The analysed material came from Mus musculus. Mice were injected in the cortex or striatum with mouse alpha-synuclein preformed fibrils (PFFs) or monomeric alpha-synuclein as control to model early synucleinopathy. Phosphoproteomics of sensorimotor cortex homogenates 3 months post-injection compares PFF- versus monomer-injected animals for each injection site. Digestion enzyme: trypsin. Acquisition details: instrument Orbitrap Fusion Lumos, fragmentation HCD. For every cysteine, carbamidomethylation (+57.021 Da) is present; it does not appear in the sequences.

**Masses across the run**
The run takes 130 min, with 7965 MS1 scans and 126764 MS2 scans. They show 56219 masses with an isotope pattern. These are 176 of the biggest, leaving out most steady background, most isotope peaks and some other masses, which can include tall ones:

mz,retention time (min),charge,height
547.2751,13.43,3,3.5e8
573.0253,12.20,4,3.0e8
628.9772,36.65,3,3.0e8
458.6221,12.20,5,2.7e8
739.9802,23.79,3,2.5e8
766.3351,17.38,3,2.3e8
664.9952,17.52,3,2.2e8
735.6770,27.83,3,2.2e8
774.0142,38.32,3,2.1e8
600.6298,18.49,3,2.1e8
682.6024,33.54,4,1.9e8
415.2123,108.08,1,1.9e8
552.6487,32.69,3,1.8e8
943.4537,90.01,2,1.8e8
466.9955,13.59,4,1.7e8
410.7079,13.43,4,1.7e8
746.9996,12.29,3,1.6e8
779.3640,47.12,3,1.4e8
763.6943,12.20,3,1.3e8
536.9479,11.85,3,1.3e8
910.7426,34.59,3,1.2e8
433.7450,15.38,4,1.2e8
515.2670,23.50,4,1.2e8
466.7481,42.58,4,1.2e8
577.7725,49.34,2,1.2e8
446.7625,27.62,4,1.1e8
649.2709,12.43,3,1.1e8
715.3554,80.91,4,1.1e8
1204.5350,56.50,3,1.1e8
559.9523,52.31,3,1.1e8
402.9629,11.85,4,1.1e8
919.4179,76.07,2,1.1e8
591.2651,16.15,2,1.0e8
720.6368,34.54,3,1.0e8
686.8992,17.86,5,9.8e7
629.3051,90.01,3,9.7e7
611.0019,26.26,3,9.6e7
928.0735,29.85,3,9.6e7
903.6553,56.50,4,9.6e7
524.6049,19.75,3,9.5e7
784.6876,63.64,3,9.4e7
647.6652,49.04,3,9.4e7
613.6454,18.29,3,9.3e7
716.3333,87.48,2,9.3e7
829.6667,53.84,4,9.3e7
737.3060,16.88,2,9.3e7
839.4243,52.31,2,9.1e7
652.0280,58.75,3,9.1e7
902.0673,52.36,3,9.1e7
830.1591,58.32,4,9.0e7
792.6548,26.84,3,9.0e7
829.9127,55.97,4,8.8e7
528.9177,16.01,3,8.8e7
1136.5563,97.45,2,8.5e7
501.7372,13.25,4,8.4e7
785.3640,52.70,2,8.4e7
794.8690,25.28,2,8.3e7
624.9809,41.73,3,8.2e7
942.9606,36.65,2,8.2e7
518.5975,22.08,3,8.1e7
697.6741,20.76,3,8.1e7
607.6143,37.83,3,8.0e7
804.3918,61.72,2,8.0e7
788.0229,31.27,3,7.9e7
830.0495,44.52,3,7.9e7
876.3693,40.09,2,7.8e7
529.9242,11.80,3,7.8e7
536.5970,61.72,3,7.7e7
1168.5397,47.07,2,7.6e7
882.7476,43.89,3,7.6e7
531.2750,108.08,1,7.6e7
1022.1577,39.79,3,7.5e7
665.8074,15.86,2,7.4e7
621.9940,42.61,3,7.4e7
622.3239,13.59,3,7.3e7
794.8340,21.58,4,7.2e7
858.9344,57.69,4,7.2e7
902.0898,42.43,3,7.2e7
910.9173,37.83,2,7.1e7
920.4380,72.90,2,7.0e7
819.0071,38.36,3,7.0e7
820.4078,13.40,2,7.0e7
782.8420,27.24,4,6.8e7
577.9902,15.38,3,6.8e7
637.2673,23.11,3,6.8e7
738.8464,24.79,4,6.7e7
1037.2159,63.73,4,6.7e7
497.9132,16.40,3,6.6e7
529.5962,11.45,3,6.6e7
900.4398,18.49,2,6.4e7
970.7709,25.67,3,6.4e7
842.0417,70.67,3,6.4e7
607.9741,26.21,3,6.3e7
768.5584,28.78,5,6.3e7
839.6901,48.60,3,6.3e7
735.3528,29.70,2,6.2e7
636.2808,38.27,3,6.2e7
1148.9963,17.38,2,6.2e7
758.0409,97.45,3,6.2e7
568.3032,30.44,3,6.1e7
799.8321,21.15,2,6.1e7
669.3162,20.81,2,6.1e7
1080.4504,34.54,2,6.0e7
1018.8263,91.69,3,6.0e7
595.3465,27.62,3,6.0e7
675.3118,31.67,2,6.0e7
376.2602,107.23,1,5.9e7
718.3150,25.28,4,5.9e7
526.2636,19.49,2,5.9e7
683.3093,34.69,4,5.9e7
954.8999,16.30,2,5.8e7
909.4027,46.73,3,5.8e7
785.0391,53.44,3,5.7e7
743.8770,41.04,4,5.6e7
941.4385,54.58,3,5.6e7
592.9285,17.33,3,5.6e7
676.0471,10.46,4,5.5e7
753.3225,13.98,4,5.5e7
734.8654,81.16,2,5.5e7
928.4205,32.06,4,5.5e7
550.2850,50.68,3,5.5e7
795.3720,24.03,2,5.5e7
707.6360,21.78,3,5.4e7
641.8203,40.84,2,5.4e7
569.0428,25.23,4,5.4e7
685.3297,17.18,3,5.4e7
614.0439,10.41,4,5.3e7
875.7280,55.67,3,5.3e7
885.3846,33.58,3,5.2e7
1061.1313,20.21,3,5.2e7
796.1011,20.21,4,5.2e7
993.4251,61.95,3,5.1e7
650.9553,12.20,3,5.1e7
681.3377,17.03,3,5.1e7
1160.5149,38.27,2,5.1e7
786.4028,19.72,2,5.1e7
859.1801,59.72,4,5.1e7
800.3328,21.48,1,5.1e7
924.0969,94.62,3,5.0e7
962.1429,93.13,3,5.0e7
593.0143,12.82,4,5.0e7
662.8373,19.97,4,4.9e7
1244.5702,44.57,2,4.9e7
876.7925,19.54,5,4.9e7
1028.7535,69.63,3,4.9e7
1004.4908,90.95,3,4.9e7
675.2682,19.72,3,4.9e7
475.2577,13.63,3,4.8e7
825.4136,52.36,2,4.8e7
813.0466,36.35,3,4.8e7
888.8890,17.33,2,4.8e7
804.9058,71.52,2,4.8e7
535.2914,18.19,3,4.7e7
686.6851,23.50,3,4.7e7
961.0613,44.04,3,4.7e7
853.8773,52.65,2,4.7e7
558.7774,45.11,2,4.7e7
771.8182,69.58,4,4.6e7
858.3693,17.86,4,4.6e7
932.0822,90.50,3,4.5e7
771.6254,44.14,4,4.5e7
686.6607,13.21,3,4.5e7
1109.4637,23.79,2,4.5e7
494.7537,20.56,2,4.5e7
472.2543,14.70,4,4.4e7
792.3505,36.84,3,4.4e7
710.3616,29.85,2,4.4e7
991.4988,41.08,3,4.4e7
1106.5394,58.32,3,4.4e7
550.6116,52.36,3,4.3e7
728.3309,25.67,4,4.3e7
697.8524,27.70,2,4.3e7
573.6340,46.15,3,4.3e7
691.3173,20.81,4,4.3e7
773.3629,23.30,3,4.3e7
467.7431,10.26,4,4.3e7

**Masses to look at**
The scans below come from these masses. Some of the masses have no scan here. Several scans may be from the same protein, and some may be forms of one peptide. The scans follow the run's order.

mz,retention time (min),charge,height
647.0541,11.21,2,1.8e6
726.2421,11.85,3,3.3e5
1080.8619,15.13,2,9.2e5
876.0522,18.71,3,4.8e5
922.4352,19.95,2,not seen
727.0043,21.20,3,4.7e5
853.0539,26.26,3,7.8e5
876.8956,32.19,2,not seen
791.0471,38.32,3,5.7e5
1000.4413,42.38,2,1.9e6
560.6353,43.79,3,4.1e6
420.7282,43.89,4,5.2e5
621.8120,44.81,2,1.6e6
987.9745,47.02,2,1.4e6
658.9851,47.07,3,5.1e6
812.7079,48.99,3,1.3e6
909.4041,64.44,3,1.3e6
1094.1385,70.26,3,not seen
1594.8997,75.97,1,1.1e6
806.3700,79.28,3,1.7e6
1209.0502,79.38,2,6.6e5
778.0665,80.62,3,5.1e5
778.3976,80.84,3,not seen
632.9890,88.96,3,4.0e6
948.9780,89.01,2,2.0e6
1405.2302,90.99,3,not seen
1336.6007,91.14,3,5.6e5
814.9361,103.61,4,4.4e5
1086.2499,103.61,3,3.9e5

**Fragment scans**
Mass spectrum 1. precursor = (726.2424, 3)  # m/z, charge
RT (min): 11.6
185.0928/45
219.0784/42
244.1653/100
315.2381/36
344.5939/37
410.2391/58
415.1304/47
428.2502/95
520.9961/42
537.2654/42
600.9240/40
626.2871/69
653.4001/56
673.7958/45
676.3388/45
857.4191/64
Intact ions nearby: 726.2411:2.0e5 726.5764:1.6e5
Best hit: AM(ox)GDEDS(ph)GDS(ph)DTS(ph)PKPSPK
Match confidence: 0.20
Next best: AM(ox)GDEDSGDS(ph)DT(ph)S(ph)PKPSPK (confidence 0.10); AM(ox)GDEDS(ph)GDSDT(ph)S(ph)PKPSPK (confidence 0.10)
From: Disks large-associated protein 1 (Dlgap1, Q9D415), if the peptide is right
Fragment assignments for the first candidate:
244.1653	y2
428.2502	y4
653.4001	y6
219.0784	b2
410.2391	y4-H2O
185.0928	int(PS)

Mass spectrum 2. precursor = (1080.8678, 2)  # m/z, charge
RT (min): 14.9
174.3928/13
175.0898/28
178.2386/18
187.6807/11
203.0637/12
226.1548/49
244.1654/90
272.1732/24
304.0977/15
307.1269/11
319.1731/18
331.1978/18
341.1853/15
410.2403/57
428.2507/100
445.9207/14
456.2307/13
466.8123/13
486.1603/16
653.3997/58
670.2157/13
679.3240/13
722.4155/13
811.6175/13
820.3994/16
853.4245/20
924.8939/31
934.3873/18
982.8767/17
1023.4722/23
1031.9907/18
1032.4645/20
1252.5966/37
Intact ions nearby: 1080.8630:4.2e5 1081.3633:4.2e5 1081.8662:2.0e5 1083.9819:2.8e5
Best hit: AMGDEDS(ph)GDS(ph)DTS(ph)PKPSPK
Match confidence: 0.45
Next best: AMGDEDSGDS(ph)DT(ph)S(ph)PKPSPK (confidence 0.25); AMGDEDS(ph)GDSDT(ph)S(ph)PKPSPK (confidence 0.10)
From: Disks large-associated protein 1 (Dlgap1, Q9D415), if the peptide is right
Fragment assignments for the first candidate:
244.1654	y2
331.1978	y3
428.2507	y4
653.3997	y6
820.3994	y7
226.1548	y2-H2O
410.2403	y4-H2O
722.4155	y7-H3PO4
486.1603	b5-H2O
175.0898	a2
304.0977	int(MGD)

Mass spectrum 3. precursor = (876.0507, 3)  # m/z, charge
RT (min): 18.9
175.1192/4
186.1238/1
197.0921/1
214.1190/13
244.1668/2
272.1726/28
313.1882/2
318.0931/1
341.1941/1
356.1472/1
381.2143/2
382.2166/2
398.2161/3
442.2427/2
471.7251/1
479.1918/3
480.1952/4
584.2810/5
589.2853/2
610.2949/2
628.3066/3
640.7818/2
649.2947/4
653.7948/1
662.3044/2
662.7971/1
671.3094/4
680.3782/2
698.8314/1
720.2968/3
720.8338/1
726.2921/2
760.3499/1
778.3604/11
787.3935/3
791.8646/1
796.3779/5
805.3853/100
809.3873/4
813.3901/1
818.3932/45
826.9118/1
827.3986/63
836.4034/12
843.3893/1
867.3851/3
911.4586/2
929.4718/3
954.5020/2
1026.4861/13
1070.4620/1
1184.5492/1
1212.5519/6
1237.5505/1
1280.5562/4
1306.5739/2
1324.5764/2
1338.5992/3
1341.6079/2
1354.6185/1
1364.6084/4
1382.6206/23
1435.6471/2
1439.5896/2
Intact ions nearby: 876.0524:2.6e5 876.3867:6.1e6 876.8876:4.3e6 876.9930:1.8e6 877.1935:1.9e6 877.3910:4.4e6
Best hit: none found

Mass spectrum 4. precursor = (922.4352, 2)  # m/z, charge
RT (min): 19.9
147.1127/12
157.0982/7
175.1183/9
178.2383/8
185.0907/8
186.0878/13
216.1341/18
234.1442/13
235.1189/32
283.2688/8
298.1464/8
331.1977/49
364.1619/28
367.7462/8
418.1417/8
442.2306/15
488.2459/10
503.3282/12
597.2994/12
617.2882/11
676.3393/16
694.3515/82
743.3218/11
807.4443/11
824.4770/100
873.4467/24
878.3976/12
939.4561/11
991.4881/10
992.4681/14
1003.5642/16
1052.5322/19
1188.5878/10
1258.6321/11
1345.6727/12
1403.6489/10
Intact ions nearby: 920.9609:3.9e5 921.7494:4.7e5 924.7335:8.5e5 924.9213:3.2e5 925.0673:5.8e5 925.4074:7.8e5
Best hit: ANSKSEGS(ph)PVLPHEPSK
Match confidence: 0.99
From: Traf2 and NCK-interacting protein kinase (Tnik, P83510)
Fragment assignments:
147.1127	y1
234.1442	y2
331.1977	y3
597.2994	y5
694.3515	y6
1003.5642	y9
186.0878	b2
488.2459	b5
617.2882	b6
216.1341	y2-H2O
442.2306	y4-H2O
676.3393	y6-H2O
1258.6321	y12-H3PO4
1345.6727	y13-H3PO4
878.3976	y16-NH3^2
939.4561	b10-H3PO4
1052.5322	b11-H3PO4
873.4467	prec-H3PO4^2
157.0982	int(PS-CO)
185.0907	int(PS)
235.1189	int(PH)
364.1619	int(PHE)

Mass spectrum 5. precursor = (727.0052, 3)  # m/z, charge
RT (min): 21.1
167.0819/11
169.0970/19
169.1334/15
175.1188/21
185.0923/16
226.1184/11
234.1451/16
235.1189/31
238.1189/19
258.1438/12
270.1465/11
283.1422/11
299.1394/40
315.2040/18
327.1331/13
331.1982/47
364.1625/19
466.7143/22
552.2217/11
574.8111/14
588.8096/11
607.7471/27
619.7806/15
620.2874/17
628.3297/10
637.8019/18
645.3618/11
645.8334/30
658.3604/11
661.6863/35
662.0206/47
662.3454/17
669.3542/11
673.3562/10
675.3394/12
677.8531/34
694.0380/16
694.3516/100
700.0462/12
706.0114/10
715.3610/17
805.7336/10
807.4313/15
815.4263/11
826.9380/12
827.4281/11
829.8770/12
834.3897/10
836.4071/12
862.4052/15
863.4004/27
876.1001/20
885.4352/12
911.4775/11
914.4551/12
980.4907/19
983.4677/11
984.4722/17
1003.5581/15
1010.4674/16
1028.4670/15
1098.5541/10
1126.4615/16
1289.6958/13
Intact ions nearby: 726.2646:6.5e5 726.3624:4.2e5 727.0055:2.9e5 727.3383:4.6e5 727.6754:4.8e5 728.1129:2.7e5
Relative to scan 4, the neutral mass is about 335.14 Da heavier. Recurring here: that scan's y2, y3, y6 and y9.
Best hit: VRANSKS(ph)EGS(ph)PVLPHEPSK
Match confidence: 0.55
Next best: VRANS(ph)KSEGS(ph)PVLPHEPSK (confidence 0.35)
From: Traf2 and NCK-interacting protein kinase (Tnik, P83510)
Fragment assignments for the first candidate:
234.1451	y2
331.1982	y3
694.3516	y6
807.4313	y7
1003.5581	y9
911.4775	b9-H3PO4
637.8019	b12-H3PO4^2

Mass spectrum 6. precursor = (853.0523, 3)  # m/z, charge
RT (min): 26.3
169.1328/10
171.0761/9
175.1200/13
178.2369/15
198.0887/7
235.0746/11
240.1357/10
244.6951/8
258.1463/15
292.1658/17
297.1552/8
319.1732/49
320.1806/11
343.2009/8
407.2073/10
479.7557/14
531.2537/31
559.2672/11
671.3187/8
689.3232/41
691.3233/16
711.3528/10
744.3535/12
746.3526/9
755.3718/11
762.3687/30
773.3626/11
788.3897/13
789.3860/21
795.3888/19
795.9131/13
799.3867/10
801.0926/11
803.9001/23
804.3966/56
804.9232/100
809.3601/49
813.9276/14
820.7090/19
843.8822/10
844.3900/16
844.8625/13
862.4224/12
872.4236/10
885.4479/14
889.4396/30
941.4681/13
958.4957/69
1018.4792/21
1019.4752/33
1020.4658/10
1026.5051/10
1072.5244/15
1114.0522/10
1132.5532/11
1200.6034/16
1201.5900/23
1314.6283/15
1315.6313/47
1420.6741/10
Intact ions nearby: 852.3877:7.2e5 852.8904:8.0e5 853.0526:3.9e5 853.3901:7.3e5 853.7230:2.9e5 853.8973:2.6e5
Best hit: SM(ox)ES(ph)LRQDSLNQNPVSQRDEK
Match confidence: 0.55
Next best: S(ph)M(ox)ESLRQDSLNQNPVSQRDEK (confidence 0.20); SM(ox)ESLRQDS(ph)LNQNPVSQRDEK (confidence 0.15)
From: Glutamate receptor ionotropic, NMDA 2A (Grin2a, P35436)
Fragment assignments for the first candidate:
762.3687	y6
958.4957	y8
479.7557	y8^2
1072.5244	y9
1200.6034	y10
1314.6283	y11
235.0746	b2
258.1463	y2-H2O
744.3535	y6-H2O
941.4681	y8-NH3
171.0761	b2-CH4SO

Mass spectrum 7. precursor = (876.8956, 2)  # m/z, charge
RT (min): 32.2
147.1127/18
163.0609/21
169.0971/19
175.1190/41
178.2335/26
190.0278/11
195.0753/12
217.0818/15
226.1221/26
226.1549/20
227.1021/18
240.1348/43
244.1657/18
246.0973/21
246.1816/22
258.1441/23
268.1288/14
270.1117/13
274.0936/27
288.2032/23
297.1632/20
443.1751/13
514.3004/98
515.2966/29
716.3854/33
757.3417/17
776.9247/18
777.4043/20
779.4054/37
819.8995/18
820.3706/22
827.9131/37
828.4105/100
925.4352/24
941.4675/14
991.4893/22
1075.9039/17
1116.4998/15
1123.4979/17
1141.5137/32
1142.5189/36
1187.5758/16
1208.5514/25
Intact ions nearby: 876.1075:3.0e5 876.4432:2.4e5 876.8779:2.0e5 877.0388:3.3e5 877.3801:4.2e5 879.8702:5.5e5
Best hit: RASISEPS(ph)DTDPELR
Match confidence: 0.70
Next best: RASISEPSDT(ph)DPELR (confidence 0.10); RAS(ph)ISEPSDTDPELR (confidence 0.05)
From: Serine/threonine-protein kinase 11-interacting protein (Stk11ip, Q3TAA7)
Fragment assignments for the first candidate:
175.1190	y1
288.2032	y2
514.3004	y4
515.2966	b5
297.1632	b3-H2O
925.4352	b9-H3PO4
1141.5137	b11-H3PO4
827.9131	prec-H3PO4^2
443.1751	int(TDPE)
1142.5189	b11-H3PO4 13C

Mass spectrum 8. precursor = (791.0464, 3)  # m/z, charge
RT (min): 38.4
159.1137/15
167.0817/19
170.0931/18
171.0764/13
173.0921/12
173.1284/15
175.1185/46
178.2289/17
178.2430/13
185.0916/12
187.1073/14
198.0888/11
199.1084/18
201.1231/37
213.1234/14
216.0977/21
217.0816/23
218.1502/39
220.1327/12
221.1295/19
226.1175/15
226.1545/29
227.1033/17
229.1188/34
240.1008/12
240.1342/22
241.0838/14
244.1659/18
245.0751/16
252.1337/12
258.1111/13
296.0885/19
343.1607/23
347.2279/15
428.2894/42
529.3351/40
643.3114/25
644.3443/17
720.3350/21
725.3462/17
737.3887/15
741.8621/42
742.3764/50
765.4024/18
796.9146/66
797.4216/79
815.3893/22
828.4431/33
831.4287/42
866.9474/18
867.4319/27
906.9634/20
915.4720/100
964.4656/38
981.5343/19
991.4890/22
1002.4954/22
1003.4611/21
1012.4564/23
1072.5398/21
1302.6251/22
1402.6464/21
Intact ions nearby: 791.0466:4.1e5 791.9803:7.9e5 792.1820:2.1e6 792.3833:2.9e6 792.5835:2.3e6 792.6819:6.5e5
Best hit: LDNTPAS(ph)PPRSPTEPSDTPIAK
Match confidence: 0.95
From: Transforming acidic coiled-coil-containing protein 2 (Tacc2, Q9JJG0)
Fragment assignments:
218.1502	y2
428.2894	y4
529.3351	y5
828.4431	y8
796.9146	y15^2
964.4656	y18^2
229.1188	b2
343.1607	b3
831.4287	y16-H3PO4^2
866.9474	y17-H3PO4^2
915.4720	y18-H3PO4^2
815.3893	b16-H3PO4^2
201.1231	a2
797.4216	y15^2 13C

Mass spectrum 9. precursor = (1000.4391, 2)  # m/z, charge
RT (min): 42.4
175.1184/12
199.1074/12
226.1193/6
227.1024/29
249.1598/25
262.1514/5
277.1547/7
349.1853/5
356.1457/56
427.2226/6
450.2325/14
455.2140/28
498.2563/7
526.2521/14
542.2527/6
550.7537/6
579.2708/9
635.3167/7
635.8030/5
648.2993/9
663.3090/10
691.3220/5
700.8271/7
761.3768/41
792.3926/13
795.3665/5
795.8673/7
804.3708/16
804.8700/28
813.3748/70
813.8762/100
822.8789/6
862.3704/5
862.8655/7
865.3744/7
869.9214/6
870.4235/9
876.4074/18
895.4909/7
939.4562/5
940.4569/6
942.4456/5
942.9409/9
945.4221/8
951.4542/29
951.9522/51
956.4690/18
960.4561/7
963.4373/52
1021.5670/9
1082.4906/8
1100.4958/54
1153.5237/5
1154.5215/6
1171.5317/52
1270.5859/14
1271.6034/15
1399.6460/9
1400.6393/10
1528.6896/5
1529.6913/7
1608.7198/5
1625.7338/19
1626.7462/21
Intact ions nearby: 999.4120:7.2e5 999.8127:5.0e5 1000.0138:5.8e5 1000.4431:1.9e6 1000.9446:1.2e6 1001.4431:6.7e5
Best hit: YLPEEVAHSDIS(ph)ETSSR
Match confidence: 0.99
From: Glutamate receptor ionotropic, NMDA 2A (Grin2a, P35436)
Fragment assignments:
175.1184	y1
262.1514	y2
349.1853	y3
450.2325	y4
579.2708	y5
862.3704	y15^2
277.1547	b2
939.4562	b8
648.2993	y6-H3PO4
761.3768	y7-H3PO4
876.4074	y8-H3PO4
963.4373	y9-H3PO4
1100.4958	y10-H3PO4
550.7537	y10-H3PO4^2
1171.5317	y11-H3PO4
1270.5859	y12-H3PO4
635.8030	y12-H3PO4^2
1399.6460	y13-H3PO4
1528.6896	y14-H3PO4
1625.7338	y15-H3PO4
813.3748	y15-H3PO4^2
869.9214	y16-H3PO4^2
249.1598	a2
951.4542	prec-H3PO4^2
199.1074	int(PE-CO)
227.1024	int(PE)
356.1457	int(PEE)
455.2140	int(PEEV)
526.2521	int(PEEVA)
663.3090	int(PEEVAH)
813.8762	y15-H3PO4^2 13C
862.8655	y15^2 13C
870.4235	y16-H3PO4^2 13C
940.4569	b8 13C
951.9522	prec-H3PO4^2 13C
1400.6393	y13-H3PO4 13C
1529.6913	y14-H3PO4 13C
1626.7462	y15-H3PO4 13C

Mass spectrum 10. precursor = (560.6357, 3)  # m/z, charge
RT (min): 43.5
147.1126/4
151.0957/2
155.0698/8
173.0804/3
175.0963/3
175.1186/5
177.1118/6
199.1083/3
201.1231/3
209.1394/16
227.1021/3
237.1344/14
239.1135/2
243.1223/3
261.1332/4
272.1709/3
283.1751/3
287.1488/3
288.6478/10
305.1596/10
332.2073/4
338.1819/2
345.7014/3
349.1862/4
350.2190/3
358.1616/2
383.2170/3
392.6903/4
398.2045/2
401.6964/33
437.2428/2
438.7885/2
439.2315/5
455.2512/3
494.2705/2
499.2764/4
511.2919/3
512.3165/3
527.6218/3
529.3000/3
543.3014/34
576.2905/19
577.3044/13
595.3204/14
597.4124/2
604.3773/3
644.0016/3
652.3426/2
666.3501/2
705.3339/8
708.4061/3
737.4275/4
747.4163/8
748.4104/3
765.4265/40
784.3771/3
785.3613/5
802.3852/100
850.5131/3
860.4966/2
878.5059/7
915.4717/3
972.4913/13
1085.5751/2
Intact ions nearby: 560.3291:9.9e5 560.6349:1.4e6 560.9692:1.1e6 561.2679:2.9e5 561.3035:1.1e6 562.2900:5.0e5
Best hit: HVLSGTLGIPEHTYR
Match confidence: 0.99
From: Thy-1 membrane glycoprotein (Thy1, P01831)
Fragment assignments:
175.1186	y1
338.1819	y2
439.2315	y3
576.2905	y4
288.6478	y4^2
705.3339	y5
802.3852	y6
401.6964	y6^2
915.4717	y7
972.4913	y8
1085.5751	y9
237.1344	b2
350.2190	b3
494.2705	b5
595.3204	b6
708.4061	b7
765.4265	b8
383.2170	b8^2
878.5059	b9
784.3771	y6-H2O
785.3613	y6-NH3
392.6903	y6-H2O^2
332.2073	b3-H2O
577.3044	b6-H2O
345.7014	b7-H2O^2
747.4163	b8-H2O
860.4966	b9-H2O
209.1394	a2
737.4275	a8
850.5131	a9
199.1083	int(PE-CO)
201.1231	int(LS)
227.1021	int(PE)
239.1135	int(HT)

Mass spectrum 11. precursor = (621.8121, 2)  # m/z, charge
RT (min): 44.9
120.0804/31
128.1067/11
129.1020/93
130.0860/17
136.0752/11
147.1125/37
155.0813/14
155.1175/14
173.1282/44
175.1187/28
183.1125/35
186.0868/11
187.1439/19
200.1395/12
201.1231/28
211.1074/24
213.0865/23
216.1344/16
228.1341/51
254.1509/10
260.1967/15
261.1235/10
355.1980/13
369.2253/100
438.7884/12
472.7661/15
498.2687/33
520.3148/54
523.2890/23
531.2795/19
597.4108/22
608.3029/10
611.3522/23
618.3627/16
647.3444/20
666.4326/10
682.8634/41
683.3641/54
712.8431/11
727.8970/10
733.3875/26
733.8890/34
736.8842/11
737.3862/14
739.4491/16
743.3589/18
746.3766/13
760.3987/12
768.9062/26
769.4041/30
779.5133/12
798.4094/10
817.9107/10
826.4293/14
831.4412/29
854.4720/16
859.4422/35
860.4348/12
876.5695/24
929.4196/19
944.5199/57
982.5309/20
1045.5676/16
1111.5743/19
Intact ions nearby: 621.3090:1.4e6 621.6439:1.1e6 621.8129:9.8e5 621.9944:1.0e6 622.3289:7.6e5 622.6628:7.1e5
Best hit: VTLS(ph)NQPYIK
Match confidence: 0.99
From: Thy-1 membrane glycoprotein (Thy1, P01831)
Fragment assignments:
147.1125	y1
260.1967	y2
520.3148	y4
929.4196	y7
201.1231	b2
129.1020	y1-H2O
130.0860	y1-NH3
831.4412	y7-H3PO4
944.5199	y8-H3PO4
472.7661	y8-H3PO4^2
1045.5676	y9-H3PO4
523.2890	y9-H3PO4^2
183.1125	b2-H2O
173.1282	a2
136.0752	Imm-Y

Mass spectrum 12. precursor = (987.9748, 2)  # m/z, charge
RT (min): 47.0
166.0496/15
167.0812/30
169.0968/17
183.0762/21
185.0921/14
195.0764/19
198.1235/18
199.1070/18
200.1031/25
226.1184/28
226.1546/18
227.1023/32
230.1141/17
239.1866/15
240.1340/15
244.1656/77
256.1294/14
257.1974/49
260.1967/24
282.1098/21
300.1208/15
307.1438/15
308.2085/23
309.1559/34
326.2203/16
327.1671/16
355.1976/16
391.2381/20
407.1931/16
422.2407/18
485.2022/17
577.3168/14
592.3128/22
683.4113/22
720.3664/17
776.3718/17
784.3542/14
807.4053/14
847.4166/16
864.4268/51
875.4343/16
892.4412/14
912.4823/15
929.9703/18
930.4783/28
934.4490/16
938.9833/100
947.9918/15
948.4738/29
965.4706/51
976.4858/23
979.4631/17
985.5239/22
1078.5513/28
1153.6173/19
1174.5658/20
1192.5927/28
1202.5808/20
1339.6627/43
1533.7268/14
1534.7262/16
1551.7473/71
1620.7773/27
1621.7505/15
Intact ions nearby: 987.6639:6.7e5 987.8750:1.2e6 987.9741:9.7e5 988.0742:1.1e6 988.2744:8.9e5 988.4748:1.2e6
Best hit: KKS(ph)PDFNLTGSQSNMLK
Match confidence: 0.99
From: Glutamate receptor ionotropic, NMDA 2A (Grin2a, P35436)
Fragment assignments:
260.1967	y2
391.2381	y3
592.3128	y5
720.3664	y6
807.4053	y7
864.4268	y8
965.4706	y9
1078.5513	y10
1192.5927	y11
1339.6627	y12
1551.7473	y14
776.3718	y14^2
257.1974	b2
1174.5658	y11-H2O
1533.7268	y14-H2O
1534.7262	y14-NH3
1620.7773	y15-H3PO4
239.1866	b2-H2O
326.2203	b3-H3PO4
912.4823	b8-H3PO4
784.3542	b14-NH3^2
938.9833	prec-H3PO4^2
979.4631	prec-NH3^2

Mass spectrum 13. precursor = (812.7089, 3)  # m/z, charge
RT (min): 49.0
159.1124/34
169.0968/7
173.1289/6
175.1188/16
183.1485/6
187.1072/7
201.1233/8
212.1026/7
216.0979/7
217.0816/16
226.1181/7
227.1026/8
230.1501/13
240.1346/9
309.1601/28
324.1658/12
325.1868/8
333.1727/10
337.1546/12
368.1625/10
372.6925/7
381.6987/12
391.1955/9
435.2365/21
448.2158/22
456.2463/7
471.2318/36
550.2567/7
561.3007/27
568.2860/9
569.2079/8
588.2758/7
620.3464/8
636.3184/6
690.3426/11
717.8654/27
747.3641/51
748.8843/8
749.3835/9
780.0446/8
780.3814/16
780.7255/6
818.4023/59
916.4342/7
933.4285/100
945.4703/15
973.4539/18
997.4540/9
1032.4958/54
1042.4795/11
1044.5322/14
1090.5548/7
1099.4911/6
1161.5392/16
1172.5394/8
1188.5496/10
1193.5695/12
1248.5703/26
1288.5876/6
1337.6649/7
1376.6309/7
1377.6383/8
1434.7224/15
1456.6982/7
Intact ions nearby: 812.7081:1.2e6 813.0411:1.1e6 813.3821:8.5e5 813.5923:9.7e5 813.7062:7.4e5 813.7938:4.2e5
Best hit: SARSS(ph)PPPLSGASEVDAGELGSER
Match confidence: 0.70
Next best: SARS(ph)SPPPLSGASEVDAGELGSER (confidence 0.20); S(ph)ARSSPPPLSGASEVDAGELGSER (confidence 0.05)
From: Protein C-mannosyl-transferase DPY19L1 (Dpy19l1, A6X919)
Fragment assignments for the first candidate:
175.1188	y1
391.1955	y3
448.2158	y4
561.3007	y5
690.3426	y6
747.3641	y7
818.4023	y8
933.4285	y9
1032.4958	y10
1161.5392	y11
1248.5703	y12
1376.6309	y14
569.2079	b5
973.4539	b9
1188.5496	b12
216.0979	y4-NH3^2
471.2318	b5-H3PO4
568.2860	b6-H3PO4
333.1727	b7-H3PO4^2
381.6987	b8-H3PO4^2
1042.4795	b10-H2O
1099.4911	b11-H2O
550.2567	b11-H2O^2
780.0446	prec-H3PO4^3
173.1289	int(LS-CO)
201.1233	int(LS)
217.0816	int(SE)
780.3814	prec-H3PO4^3 13C
1377.6383	y14 13C

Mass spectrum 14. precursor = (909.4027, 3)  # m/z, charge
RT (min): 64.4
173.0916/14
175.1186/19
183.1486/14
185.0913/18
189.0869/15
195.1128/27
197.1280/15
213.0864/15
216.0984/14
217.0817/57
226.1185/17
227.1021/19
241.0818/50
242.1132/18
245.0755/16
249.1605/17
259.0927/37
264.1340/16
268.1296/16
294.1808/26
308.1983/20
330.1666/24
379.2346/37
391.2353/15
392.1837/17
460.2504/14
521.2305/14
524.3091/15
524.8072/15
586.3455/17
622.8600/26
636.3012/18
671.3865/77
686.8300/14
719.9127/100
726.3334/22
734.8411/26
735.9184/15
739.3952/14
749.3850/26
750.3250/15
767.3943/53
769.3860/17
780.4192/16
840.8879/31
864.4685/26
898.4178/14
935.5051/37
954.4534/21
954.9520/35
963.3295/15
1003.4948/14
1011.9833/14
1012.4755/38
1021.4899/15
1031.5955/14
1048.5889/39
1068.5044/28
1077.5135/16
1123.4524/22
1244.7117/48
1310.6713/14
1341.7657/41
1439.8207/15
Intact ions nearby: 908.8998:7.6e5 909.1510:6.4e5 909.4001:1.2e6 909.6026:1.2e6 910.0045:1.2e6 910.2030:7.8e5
Best hit: SELYLDLNPDQS(ph)PTEQDDRTPGR
Match confidence: 0.90
From: Formin-1 (Fmn1, Q05860)
Fragment assignments:
175.1186	y1
586.3455	y5
636.3012	y11^2
217.0817	b2
330.1666	b3
734.8411	y13-H3PO4^2
840.8879	y15-H3PO4^2
954.4534	y17-H3PO4^2
1068.5044	y19-H3PO4^2
189.0869	a2
954.9520	y17-H3PO4^2 13C

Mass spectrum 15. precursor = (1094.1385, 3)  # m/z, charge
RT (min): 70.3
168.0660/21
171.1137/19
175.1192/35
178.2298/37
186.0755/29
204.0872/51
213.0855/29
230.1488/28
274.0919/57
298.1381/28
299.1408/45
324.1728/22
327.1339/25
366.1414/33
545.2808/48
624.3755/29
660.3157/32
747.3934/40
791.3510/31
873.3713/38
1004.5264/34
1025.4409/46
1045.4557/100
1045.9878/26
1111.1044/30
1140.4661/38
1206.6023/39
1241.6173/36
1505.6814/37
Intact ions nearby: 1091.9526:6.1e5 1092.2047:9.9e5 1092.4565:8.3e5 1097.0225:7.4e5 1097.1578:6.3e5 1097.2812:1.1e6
Best hit: TTTKPFIS(ph)ITAQSSTES(ph)AQDAYMDGQGQR isolated at M+1
Match confidence: 0.10
Next best: TT(ph)TKPFISITAQSSTES(ph)AQDAYMDGQGQR isolated at M+1 (confidence 0.05); TTT(ph)KPFISITAQSSTES(ph)AQDAYMDGQGQR isolated at M+1 (confidence 0.05); TTTKPFIS(ph)ITAQSS(ph)TESAQDAYMDGQGQR isolated at M+1 (confidence 0.05)
From: Disks large-associated protein 1 (Dlgap1, Q9D415), if the peptide is right
Fragment assignments for the first candidate:
175.1192	y1
545.2808	y5
660.3157	y6
791.3510	y7
1025.4409	y9
1140.4661	y10
1241.6173	b11

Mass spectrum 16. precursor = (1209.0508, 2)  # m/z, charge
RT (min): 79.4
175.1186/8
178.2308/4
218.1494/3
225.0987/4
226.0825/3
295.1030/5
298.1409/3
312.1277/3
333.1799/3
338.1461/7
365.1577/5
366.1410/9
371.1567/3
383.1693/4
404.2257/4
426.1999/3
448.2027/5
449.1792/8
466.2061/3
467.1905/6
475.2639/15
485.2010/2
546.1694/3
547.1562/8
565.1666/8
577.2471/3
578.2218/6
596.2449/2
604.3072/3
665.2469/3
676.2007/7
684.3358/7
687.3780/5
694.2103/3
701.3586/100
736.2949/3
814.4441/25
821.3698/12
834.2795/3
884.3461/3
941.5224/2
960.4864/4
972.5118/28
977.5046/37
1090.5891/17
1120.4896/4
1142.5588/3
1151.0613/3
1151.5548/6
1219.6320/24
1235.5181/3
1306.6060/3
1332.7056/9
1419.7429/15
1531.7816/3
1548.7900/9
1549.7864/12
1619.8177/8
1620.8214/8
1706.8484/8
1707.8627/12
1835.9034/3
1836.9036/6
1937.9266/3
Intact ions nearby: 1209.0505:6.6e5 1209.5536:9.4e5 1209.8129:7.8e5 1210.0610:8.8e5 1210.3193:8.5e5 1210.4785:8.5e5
Best hit: QNS(ph)ATESAESIEIYIPEAQTR
Match confidence: 0.85
Next best: QNSAT(ph)ESAESIEIYIPEAQTR (confidence 0.15)
From: Disks large-associated protein 1 (Dlgap1, Q9D415)
Fragment assignments for the first candidate:
175.1186	y1
404.2257	y3
475.2639	y4
604.3072	y5
701.3586	y6
814.4441	y7
977.5046	y8
1090.5891	y9
1219.6320	y10
1332.7056	y11
1419.7429	y12
1548.7900	y13
1619.8177	y14
1706.8484	y15
1835.9034	y16
684.3358	y6-NH3
960.4864	y8-NH3
1531.7816	y13-NH3
225.0987	b2-H2O
226.0825	b2-NH3
312.1277	b3-H3PO4
383.1693	b4-H3PO4
565.1666	b5-NH3
694.2103	b6-NH3
298.1409	int(PEA)
426.1999	int(PEAQ)
1549.7864	y13 13C
1620.8214	y14 13C
1707.8627	y15 13C
1836.9036	y16 13C

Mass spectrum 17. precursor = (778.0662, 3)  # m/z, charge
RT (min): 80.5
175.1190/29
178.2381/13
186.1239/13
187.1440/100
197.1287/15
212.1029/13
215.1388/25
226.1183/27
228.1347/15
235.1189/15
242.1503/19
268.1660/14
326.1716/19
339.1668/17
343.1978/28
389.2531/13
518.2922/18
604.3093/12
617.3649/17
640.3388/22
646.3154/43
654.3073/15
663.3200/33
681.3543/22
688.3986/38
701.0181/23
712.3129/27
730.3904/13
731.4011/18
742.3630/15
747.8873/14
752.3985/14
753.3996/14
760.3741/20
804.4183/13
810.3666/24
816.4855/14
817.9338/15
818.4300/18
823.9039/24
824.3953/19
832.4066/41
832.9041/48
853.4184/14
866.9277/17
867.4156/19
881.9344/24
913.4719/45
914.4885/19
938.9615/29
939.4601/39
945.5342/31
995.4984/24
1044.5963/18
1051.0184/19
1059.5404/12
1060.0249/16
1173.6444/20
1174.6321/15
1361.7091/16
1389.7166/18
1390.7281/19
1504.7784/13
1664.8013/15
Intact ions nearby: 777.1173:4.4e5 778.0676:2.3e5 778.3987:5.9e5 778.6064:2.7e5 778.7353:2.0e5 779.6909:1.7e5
Best hit: TIQLNVCNSEEVEKAVETIR
Match confidence: 0.99
From: D-beta-hydroxybutyrate dehydrogenase, mitochondrial (Bdh1, Q80XN0)
Fragment assignments:
175.1190	y1
389.2531	y3
518.2922	y4
617.3649	y5
688.3986	y6
816.4855	y7
945.5342	y8
1044.5963	y9
1173.6444	y10
1389.7166	y12
752.3985	y13^2
832.4066	y14^2
881.9344	y15^2
938.9615	y16^2
995.4984	y17^2
1059.5404	y18^2
215.1388	b2
343.1978	b3
186.1239	y3-H2O^2
1051.0184	y18-NH3^2
197.1287	b2-H2O
326.1716	b3-NH3
187.1440	a2
228.1347	int(LN)
242.1503	int(IQ)
832.9041	y14^2 13C
939.4601	y16^2 13C
1390.7281	y12 13C

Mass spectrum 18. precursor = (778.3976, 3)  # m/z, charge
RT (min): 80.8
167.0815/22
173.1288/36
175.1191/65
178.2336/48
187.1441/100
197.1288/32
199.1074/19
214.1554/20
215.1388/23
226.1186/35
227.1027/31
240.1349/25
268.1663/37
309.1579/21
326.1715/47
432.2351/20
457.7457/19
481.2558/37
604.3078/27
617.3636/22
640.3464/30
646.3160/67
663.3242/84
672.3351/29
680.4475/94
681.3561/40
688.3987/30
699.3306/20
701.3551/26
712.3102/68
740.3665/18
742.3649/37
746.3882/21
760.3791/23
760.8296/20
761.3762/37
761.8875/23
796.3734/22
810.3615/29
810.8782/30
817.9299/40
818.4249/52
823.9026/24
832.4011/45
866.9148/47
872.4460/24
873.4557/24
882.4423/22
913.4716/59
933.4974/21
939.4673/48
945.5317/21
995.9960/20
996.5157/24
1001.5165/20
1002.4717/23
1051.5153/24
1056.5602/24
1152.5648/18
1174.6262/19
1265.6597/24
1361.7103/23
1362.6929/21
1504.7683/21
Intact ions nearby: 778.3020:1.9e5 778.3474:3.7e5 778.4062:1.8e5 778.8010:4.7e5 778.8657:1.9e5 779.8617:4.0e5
Compared with scan 17, this peptide measures about 0.99 Da heavier. The peaks in common include scan 17's b2, y1, y5, y6, y8 and y14^2. Shifted by that mass, divided by the ion's charge: scan 17's y17^2 to 995.9960.
Best hit: TIQLN(deam)VCNSEEVEKAVETIR
Match confidence: 0.65
Next best: TIQLNVCN(deam)SEEVEKAVETIR (confidence 0.15)
From: D-beta-hydroxybutyrate dehydrogenase, mitochondrial (Bdh1, Q80XN0), if the peptide is right
Fragment assignments for the first candidate:
175.1191	y1
617.3636	y5
688.3987	y6
945.5317	y8
832.4011	y14^2
995.9960	y17^2
215.1388	b2
1051.5153	y18-NH3^2
197.1288	b2-H2O
326.1715	b3-NH3
187.1441	a2

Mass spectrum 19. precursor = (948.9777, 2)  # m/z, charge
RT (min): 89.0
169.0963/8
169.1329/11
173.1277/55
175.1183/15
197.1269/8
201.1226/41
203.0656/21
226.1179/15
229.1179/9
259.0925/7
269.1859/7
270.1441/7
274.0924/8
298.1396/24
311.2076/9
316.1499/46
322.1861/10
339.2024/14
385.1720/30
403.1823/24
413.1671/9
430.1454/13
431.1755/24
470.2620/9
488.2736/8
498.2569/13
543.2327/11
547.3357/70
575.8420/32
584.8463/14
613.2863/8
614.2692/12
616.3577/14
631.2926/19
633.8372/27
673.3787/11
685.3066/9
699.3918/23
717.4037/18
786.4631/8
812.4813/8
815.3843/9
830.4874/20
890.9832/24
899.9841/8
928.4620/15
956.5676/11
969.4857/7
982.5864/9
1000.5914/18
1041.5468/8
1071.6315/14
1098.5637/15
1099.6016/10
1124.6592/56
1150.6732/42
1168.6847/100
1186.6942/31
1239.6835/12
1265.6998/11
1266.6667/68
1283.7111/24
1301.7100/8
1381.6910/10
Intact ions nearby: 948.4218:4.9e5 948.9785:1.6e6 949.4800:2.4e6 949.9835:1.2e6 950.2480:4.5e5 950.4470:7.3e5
Best hit: SLDSLDPAGLLTS(ph)PKFR
Match confidence: 0.99
From: Disks large-associated protein 1 (Dlgap1, Q9D415)
Fragment assignments:
175.1183	y1
322.1861	y2
547.3357	y4
815.3843	y6
928.4620	y7
1041.5468	y8
1098.5637	y9
1266.6667	y11
633.8372	y11^2
1381.6910	y12
201.1226	b2
316.1499	b3
403.1823	b4
631.2926	b6
969.4857	b10
616.3577	y5-H3PO4
717.4037	y6-H3PO4
830.4874	y7-H3PO4
1000.5914	y9-H3PO4
1071.6315	y10-H3PO4
1168.6847	y11-H3PO4
584.8463	y11-H3PO4^2
1283.7111	y12-H3PO4
298.1396	b3-H2O
385.1720	b4-H2O
498.2569	b5-H2O
613.2863	b6-H2O
173.1277	a2
899.9841	prec-H3PO4^2
169.0963	int(PA)
203.0656	int(DS)
226.1179	int(PAG)
229.1179	int(LD)
339.2024	int(PAGL)
431.1755	int(DSLD)

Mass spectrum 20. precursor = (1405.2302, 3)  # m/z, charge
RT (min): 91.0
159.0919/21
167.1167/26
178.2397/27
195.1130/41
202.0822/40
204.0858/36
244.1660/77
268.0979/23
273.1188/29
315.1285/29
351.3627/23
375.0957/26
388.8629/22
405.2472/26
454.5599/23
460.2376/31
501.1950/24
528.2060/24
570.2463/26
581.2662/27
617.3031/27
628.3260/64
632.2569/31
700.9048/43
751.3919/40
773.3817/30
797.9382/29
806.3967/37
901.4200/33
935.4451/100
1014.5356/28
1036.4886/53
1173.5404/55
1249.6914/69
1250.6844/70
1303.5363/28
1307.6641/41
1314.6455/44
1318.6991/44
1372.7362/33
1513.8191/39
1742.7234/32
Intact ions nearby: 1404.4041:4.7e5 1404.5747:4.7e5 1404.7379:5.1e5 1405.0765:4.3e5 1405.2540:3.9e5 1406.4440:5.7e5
Best hit: SNASNASPTS(ph)PSWWSSDDNLDGDMCLYHTPSGVMTMGR isolated at M+2
Match confidence: 0.20
Next best: SNASNASPT(ph)SPSWWSSDDN(deam)LDGDMCLYHTPSGVMTMGR isolated at M+1 (confidence 0.10); SNASNASPTSPS(ph)WWSSDDNLDGDMCLYHTPSGVMTMGR isolated at M+2 (confidence 0.05); SNASNASPTSPSWWS(ph)SDDNLDGDMCLYHTPSGVMTMGR isolated at M+2 (confidence 0.05)
From: Disks large-associated protein 1 (Dlgap1, Q9D415), if the peptide is right
Fragment assignments for the first candidate:
935.4451	y9
1036.4886	y10
1173.5404	y11
202.0822	b2
273.1188	b3
632.2569	b7
528.2060	b6-NH3
159.0919	Imm-W

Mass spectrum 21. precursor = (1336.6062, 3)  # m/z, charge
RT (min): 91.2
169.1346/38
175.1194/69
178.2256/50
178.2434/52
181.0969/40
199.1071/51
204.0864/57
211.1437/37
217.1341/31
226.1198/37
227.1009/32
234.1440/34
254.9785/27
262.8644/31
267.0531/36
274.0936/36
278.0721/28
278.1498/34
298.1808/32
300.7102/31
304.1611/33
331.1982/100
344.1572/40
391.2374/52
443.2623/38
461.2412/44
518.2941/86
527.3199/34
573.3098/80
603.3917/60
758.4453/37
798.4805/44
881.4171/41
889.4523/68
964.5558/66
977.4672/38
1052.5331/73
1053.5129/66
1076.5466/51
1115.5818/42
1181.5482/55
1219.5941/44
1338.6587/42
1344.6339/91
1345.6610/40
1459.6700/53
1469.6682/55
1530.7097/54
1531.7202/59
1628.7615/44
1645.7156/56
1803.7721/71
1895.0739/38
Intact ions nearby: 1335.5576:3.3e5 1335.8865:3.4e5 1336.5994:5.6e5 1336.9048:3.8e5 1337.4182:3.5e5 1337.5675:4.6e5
Best hit: ANPPPVLVNT(ph)DSLETPTYVN(deam)GTDADYEYEEITLER isolated at M+1
Match confidence: 0.50
Next best: ANPPPVLVNTDSLETPTY(ph)VNGTDADYEYEEITLER isolated at M+2 (confidence 0.10); ANPPPVLVN(deam)T(ph)DSLETPTYVNGTDADYEYEEITLER isolated at M+1 (confidence 0.10); AN(deam)PPPVLVNT(ph)DSLETPTYVNGTDADYEYEEITLER isolated at M+1 (confidence 0.05)
From: Disks large homolog 1 (Dlg1, Q811D0), if the peptide is right
Fragment assignments for the first candidate:
175.1194	y1
304.1611	y2
518.2941	y4
889.4523	y7
1052.5331	y8
1181.5482	y9
1344.6339	y10
1459.6700	y11
1530.7097	y12
1645.7156	y13
1803.7721	y15
1628.7615	b15
391.2374	int(PPPV)
461.2412	int(PTYV)
603.3917	int(PPPVLV)
1531.7202	y12 13C

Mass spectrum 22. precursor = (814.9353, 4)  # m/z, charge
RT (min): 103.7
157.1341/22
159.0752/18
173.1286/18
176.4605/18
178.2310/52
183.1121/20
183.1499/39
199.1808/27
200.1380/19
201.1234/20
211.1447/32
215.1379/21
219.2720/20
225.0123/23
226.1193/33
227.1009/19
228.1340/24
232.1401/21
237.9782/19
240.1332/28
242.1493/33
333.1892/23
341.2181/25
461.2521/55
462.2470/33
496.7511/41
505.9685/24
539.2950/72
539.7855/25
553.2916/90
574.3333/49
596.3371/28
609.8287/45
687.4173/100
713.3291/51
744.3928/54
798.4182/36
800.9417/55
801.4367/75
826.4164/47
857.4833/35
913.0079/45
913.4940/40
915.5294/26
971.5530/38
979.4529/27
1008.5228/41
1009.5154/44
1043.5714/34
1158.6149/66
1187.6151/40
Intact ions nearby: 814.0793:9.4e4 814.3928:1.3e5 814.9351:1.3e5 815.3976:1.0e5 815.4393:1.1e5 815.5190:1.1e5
Best hit: IPCVDAGLIS(ph)PLVQLLNSKDQEVLLQTGR
Match confidence: 0.99
From: Rap1 GTPase-GDP dissociation stimulator 1 (Rap1gds1, E9Q912)
Fragment assignments:
232.1401	y2
333.1892	y3
461.2521	y4
574.3333	y5
687.4173	y6
915.5294	y8
1158.6149	y10
744.3928	y13^2
800.9417	y14^2
857.4833	y15^2
211.1447	b2
713.3291	b7
826.4164	b8
913.0079	y16-NH3^2
1008.5228	b10-H3PO4
183.1499	a2
798.4182	a8
159.0752	int(TG)
200.1380	int(VQ-CO)
228.1340	int(VQ)
242.1493	int(QL)
341.2181	int(LVQ)
801.4367	y14^2 13C

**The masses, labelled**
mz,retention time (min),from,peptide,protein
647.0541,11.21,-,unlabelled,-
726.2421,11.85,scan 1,AM(ox)GDEDS(ph)GDS(ph)DTS(ph)PKPSPK (only a guess),"Dlgap1, if the peptide is right"
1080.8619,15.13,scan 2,AMGDEDS(ph)GDS(ph)DTS(ph)PKPSPK (only a guess),"Dlgap1, if the peptide is right"
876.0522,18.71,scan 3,unlabelled,-
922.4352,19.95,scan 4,ANSKSEGS(ph)PVLPHEPSK,Tnik
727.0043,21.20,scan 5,VRANSKS(ph)EGS(ph)PVLPHEPSK (site uncertain),Tnik
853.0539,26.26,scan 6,SM(ox)ES(ph)LRQDSLNQNPVSQRDEK (site uncertain),Grin2a
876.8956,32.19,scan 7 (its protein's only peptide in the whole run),RASISEPS(ph)DTDPELR (site uncertain),Stk11ip (rests on one peptide)
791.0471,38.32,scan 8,LDNTPAS(ph)PPRSPTEPSDTPIAK,Tacc2
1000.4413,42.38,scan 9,YLPEEVAHSDIS(ph)ETSSR,Grin2a
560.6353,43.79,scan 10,HVLSGTLGIPEHTYR,Thy1
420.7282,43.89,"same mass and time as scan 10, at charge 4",HVLSGTLGIPEHTYR,Thy1
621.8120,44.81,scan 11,VTLS(ph)NQPYIK,Thy1
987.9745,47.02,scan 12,KKS(ph)PDFNLTGSQSNMLK,Grin2a
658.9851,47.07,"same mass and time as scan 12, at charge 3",KKS(ph)PDFNLTGSQSNMLK,Grin2a
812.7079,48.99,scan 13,SARSS(ph)PPPLSGASEVDAGELGSER (site uncertain),Dpy19l1
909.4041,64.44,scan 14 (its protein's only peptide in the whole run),SELYLDLNPDQS(ph)PTEQDDRTPGR,Fmn1 (rests on one peptide)
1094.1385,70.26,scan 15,TTTKPFIS(ph)ITAQSSTES(ph)AQDAYMDGQGQR isolated at M+1 (only a guess),"Dlgap1, if the peptide is right"
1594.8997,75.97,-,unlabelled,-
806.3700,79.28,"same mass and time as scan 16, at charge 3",QNS(ph)ATESAESIEIYIPEAQTR (site uncertain),Dlgap1
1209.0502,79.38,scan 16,QNS(ph)ATESAESIEIYIPEAQTR (site uncertain),Dlgap1
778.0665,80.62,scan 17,TIQLNVCNSEEVEKAVETIR,Bdh1
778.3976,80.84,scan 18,TIQLN(deam)VCNSEEVEKAVETIR (uncertain),"Bdh1, if the peptide is right"
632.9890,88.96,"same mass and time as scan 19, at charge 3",SLDSLDPAGLLTS(ph)PKFR,Dlgap1
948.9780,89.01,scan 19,SLDSLDPAGLLTS(ph)PKFR,Dlgap1
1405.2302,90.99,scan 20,SNASNASPTS(ph)PSWWSSDDNLDGDMCLYHTPSGVMTMGR isolated at M+2 (only a guess),"Dlgap1, if the peptide is right"
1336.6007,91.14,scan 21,ANPPPVLVNT(ph)DSLETPTYVN(deam)GTDADYEYEEITLER isolated at M+1 (uncertain),"Dlg1, if the peptide is right"
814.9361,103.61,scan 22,IPCVDAGLIS(ph)PLVQLLNSKDQEVLLQTGR,Rap1gds1
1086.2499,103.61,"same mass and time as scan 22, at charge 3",IPCVDAGLIS(ph)PLVQLLNSKDQEVLLQTGR,Rap1gds1

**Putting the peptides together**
- Scans 4 and 5: 2 peptides of Traf2 and NCK-interacting protein kinase (Tnik, P83510). These scans cover residues 731-749 of its 1323 residues.
- Scans 6, 9 and 12: 3 peptides of Glutamate receptor ionotropic, NMDA 2A (Grin2a, P35436). These scans cover residues 880-896, 1017-1037 and 1051-1067 of its 1464 residues.
- Scans 10 and 11: 2 peptides of Thy-1 membrane glycoprotein (Thy1, P01831). These scans cover residues 62-76 and 79-88 of its 162 residues.
- Scans 16 and 19: 2 peptides of Disks large-associated protein 1 (Dlgap1, Q9D415). These scans cover residues 425-441 and 971-991 of its 992 residues. Scans 1, 2, 15 and 20 may belong here too.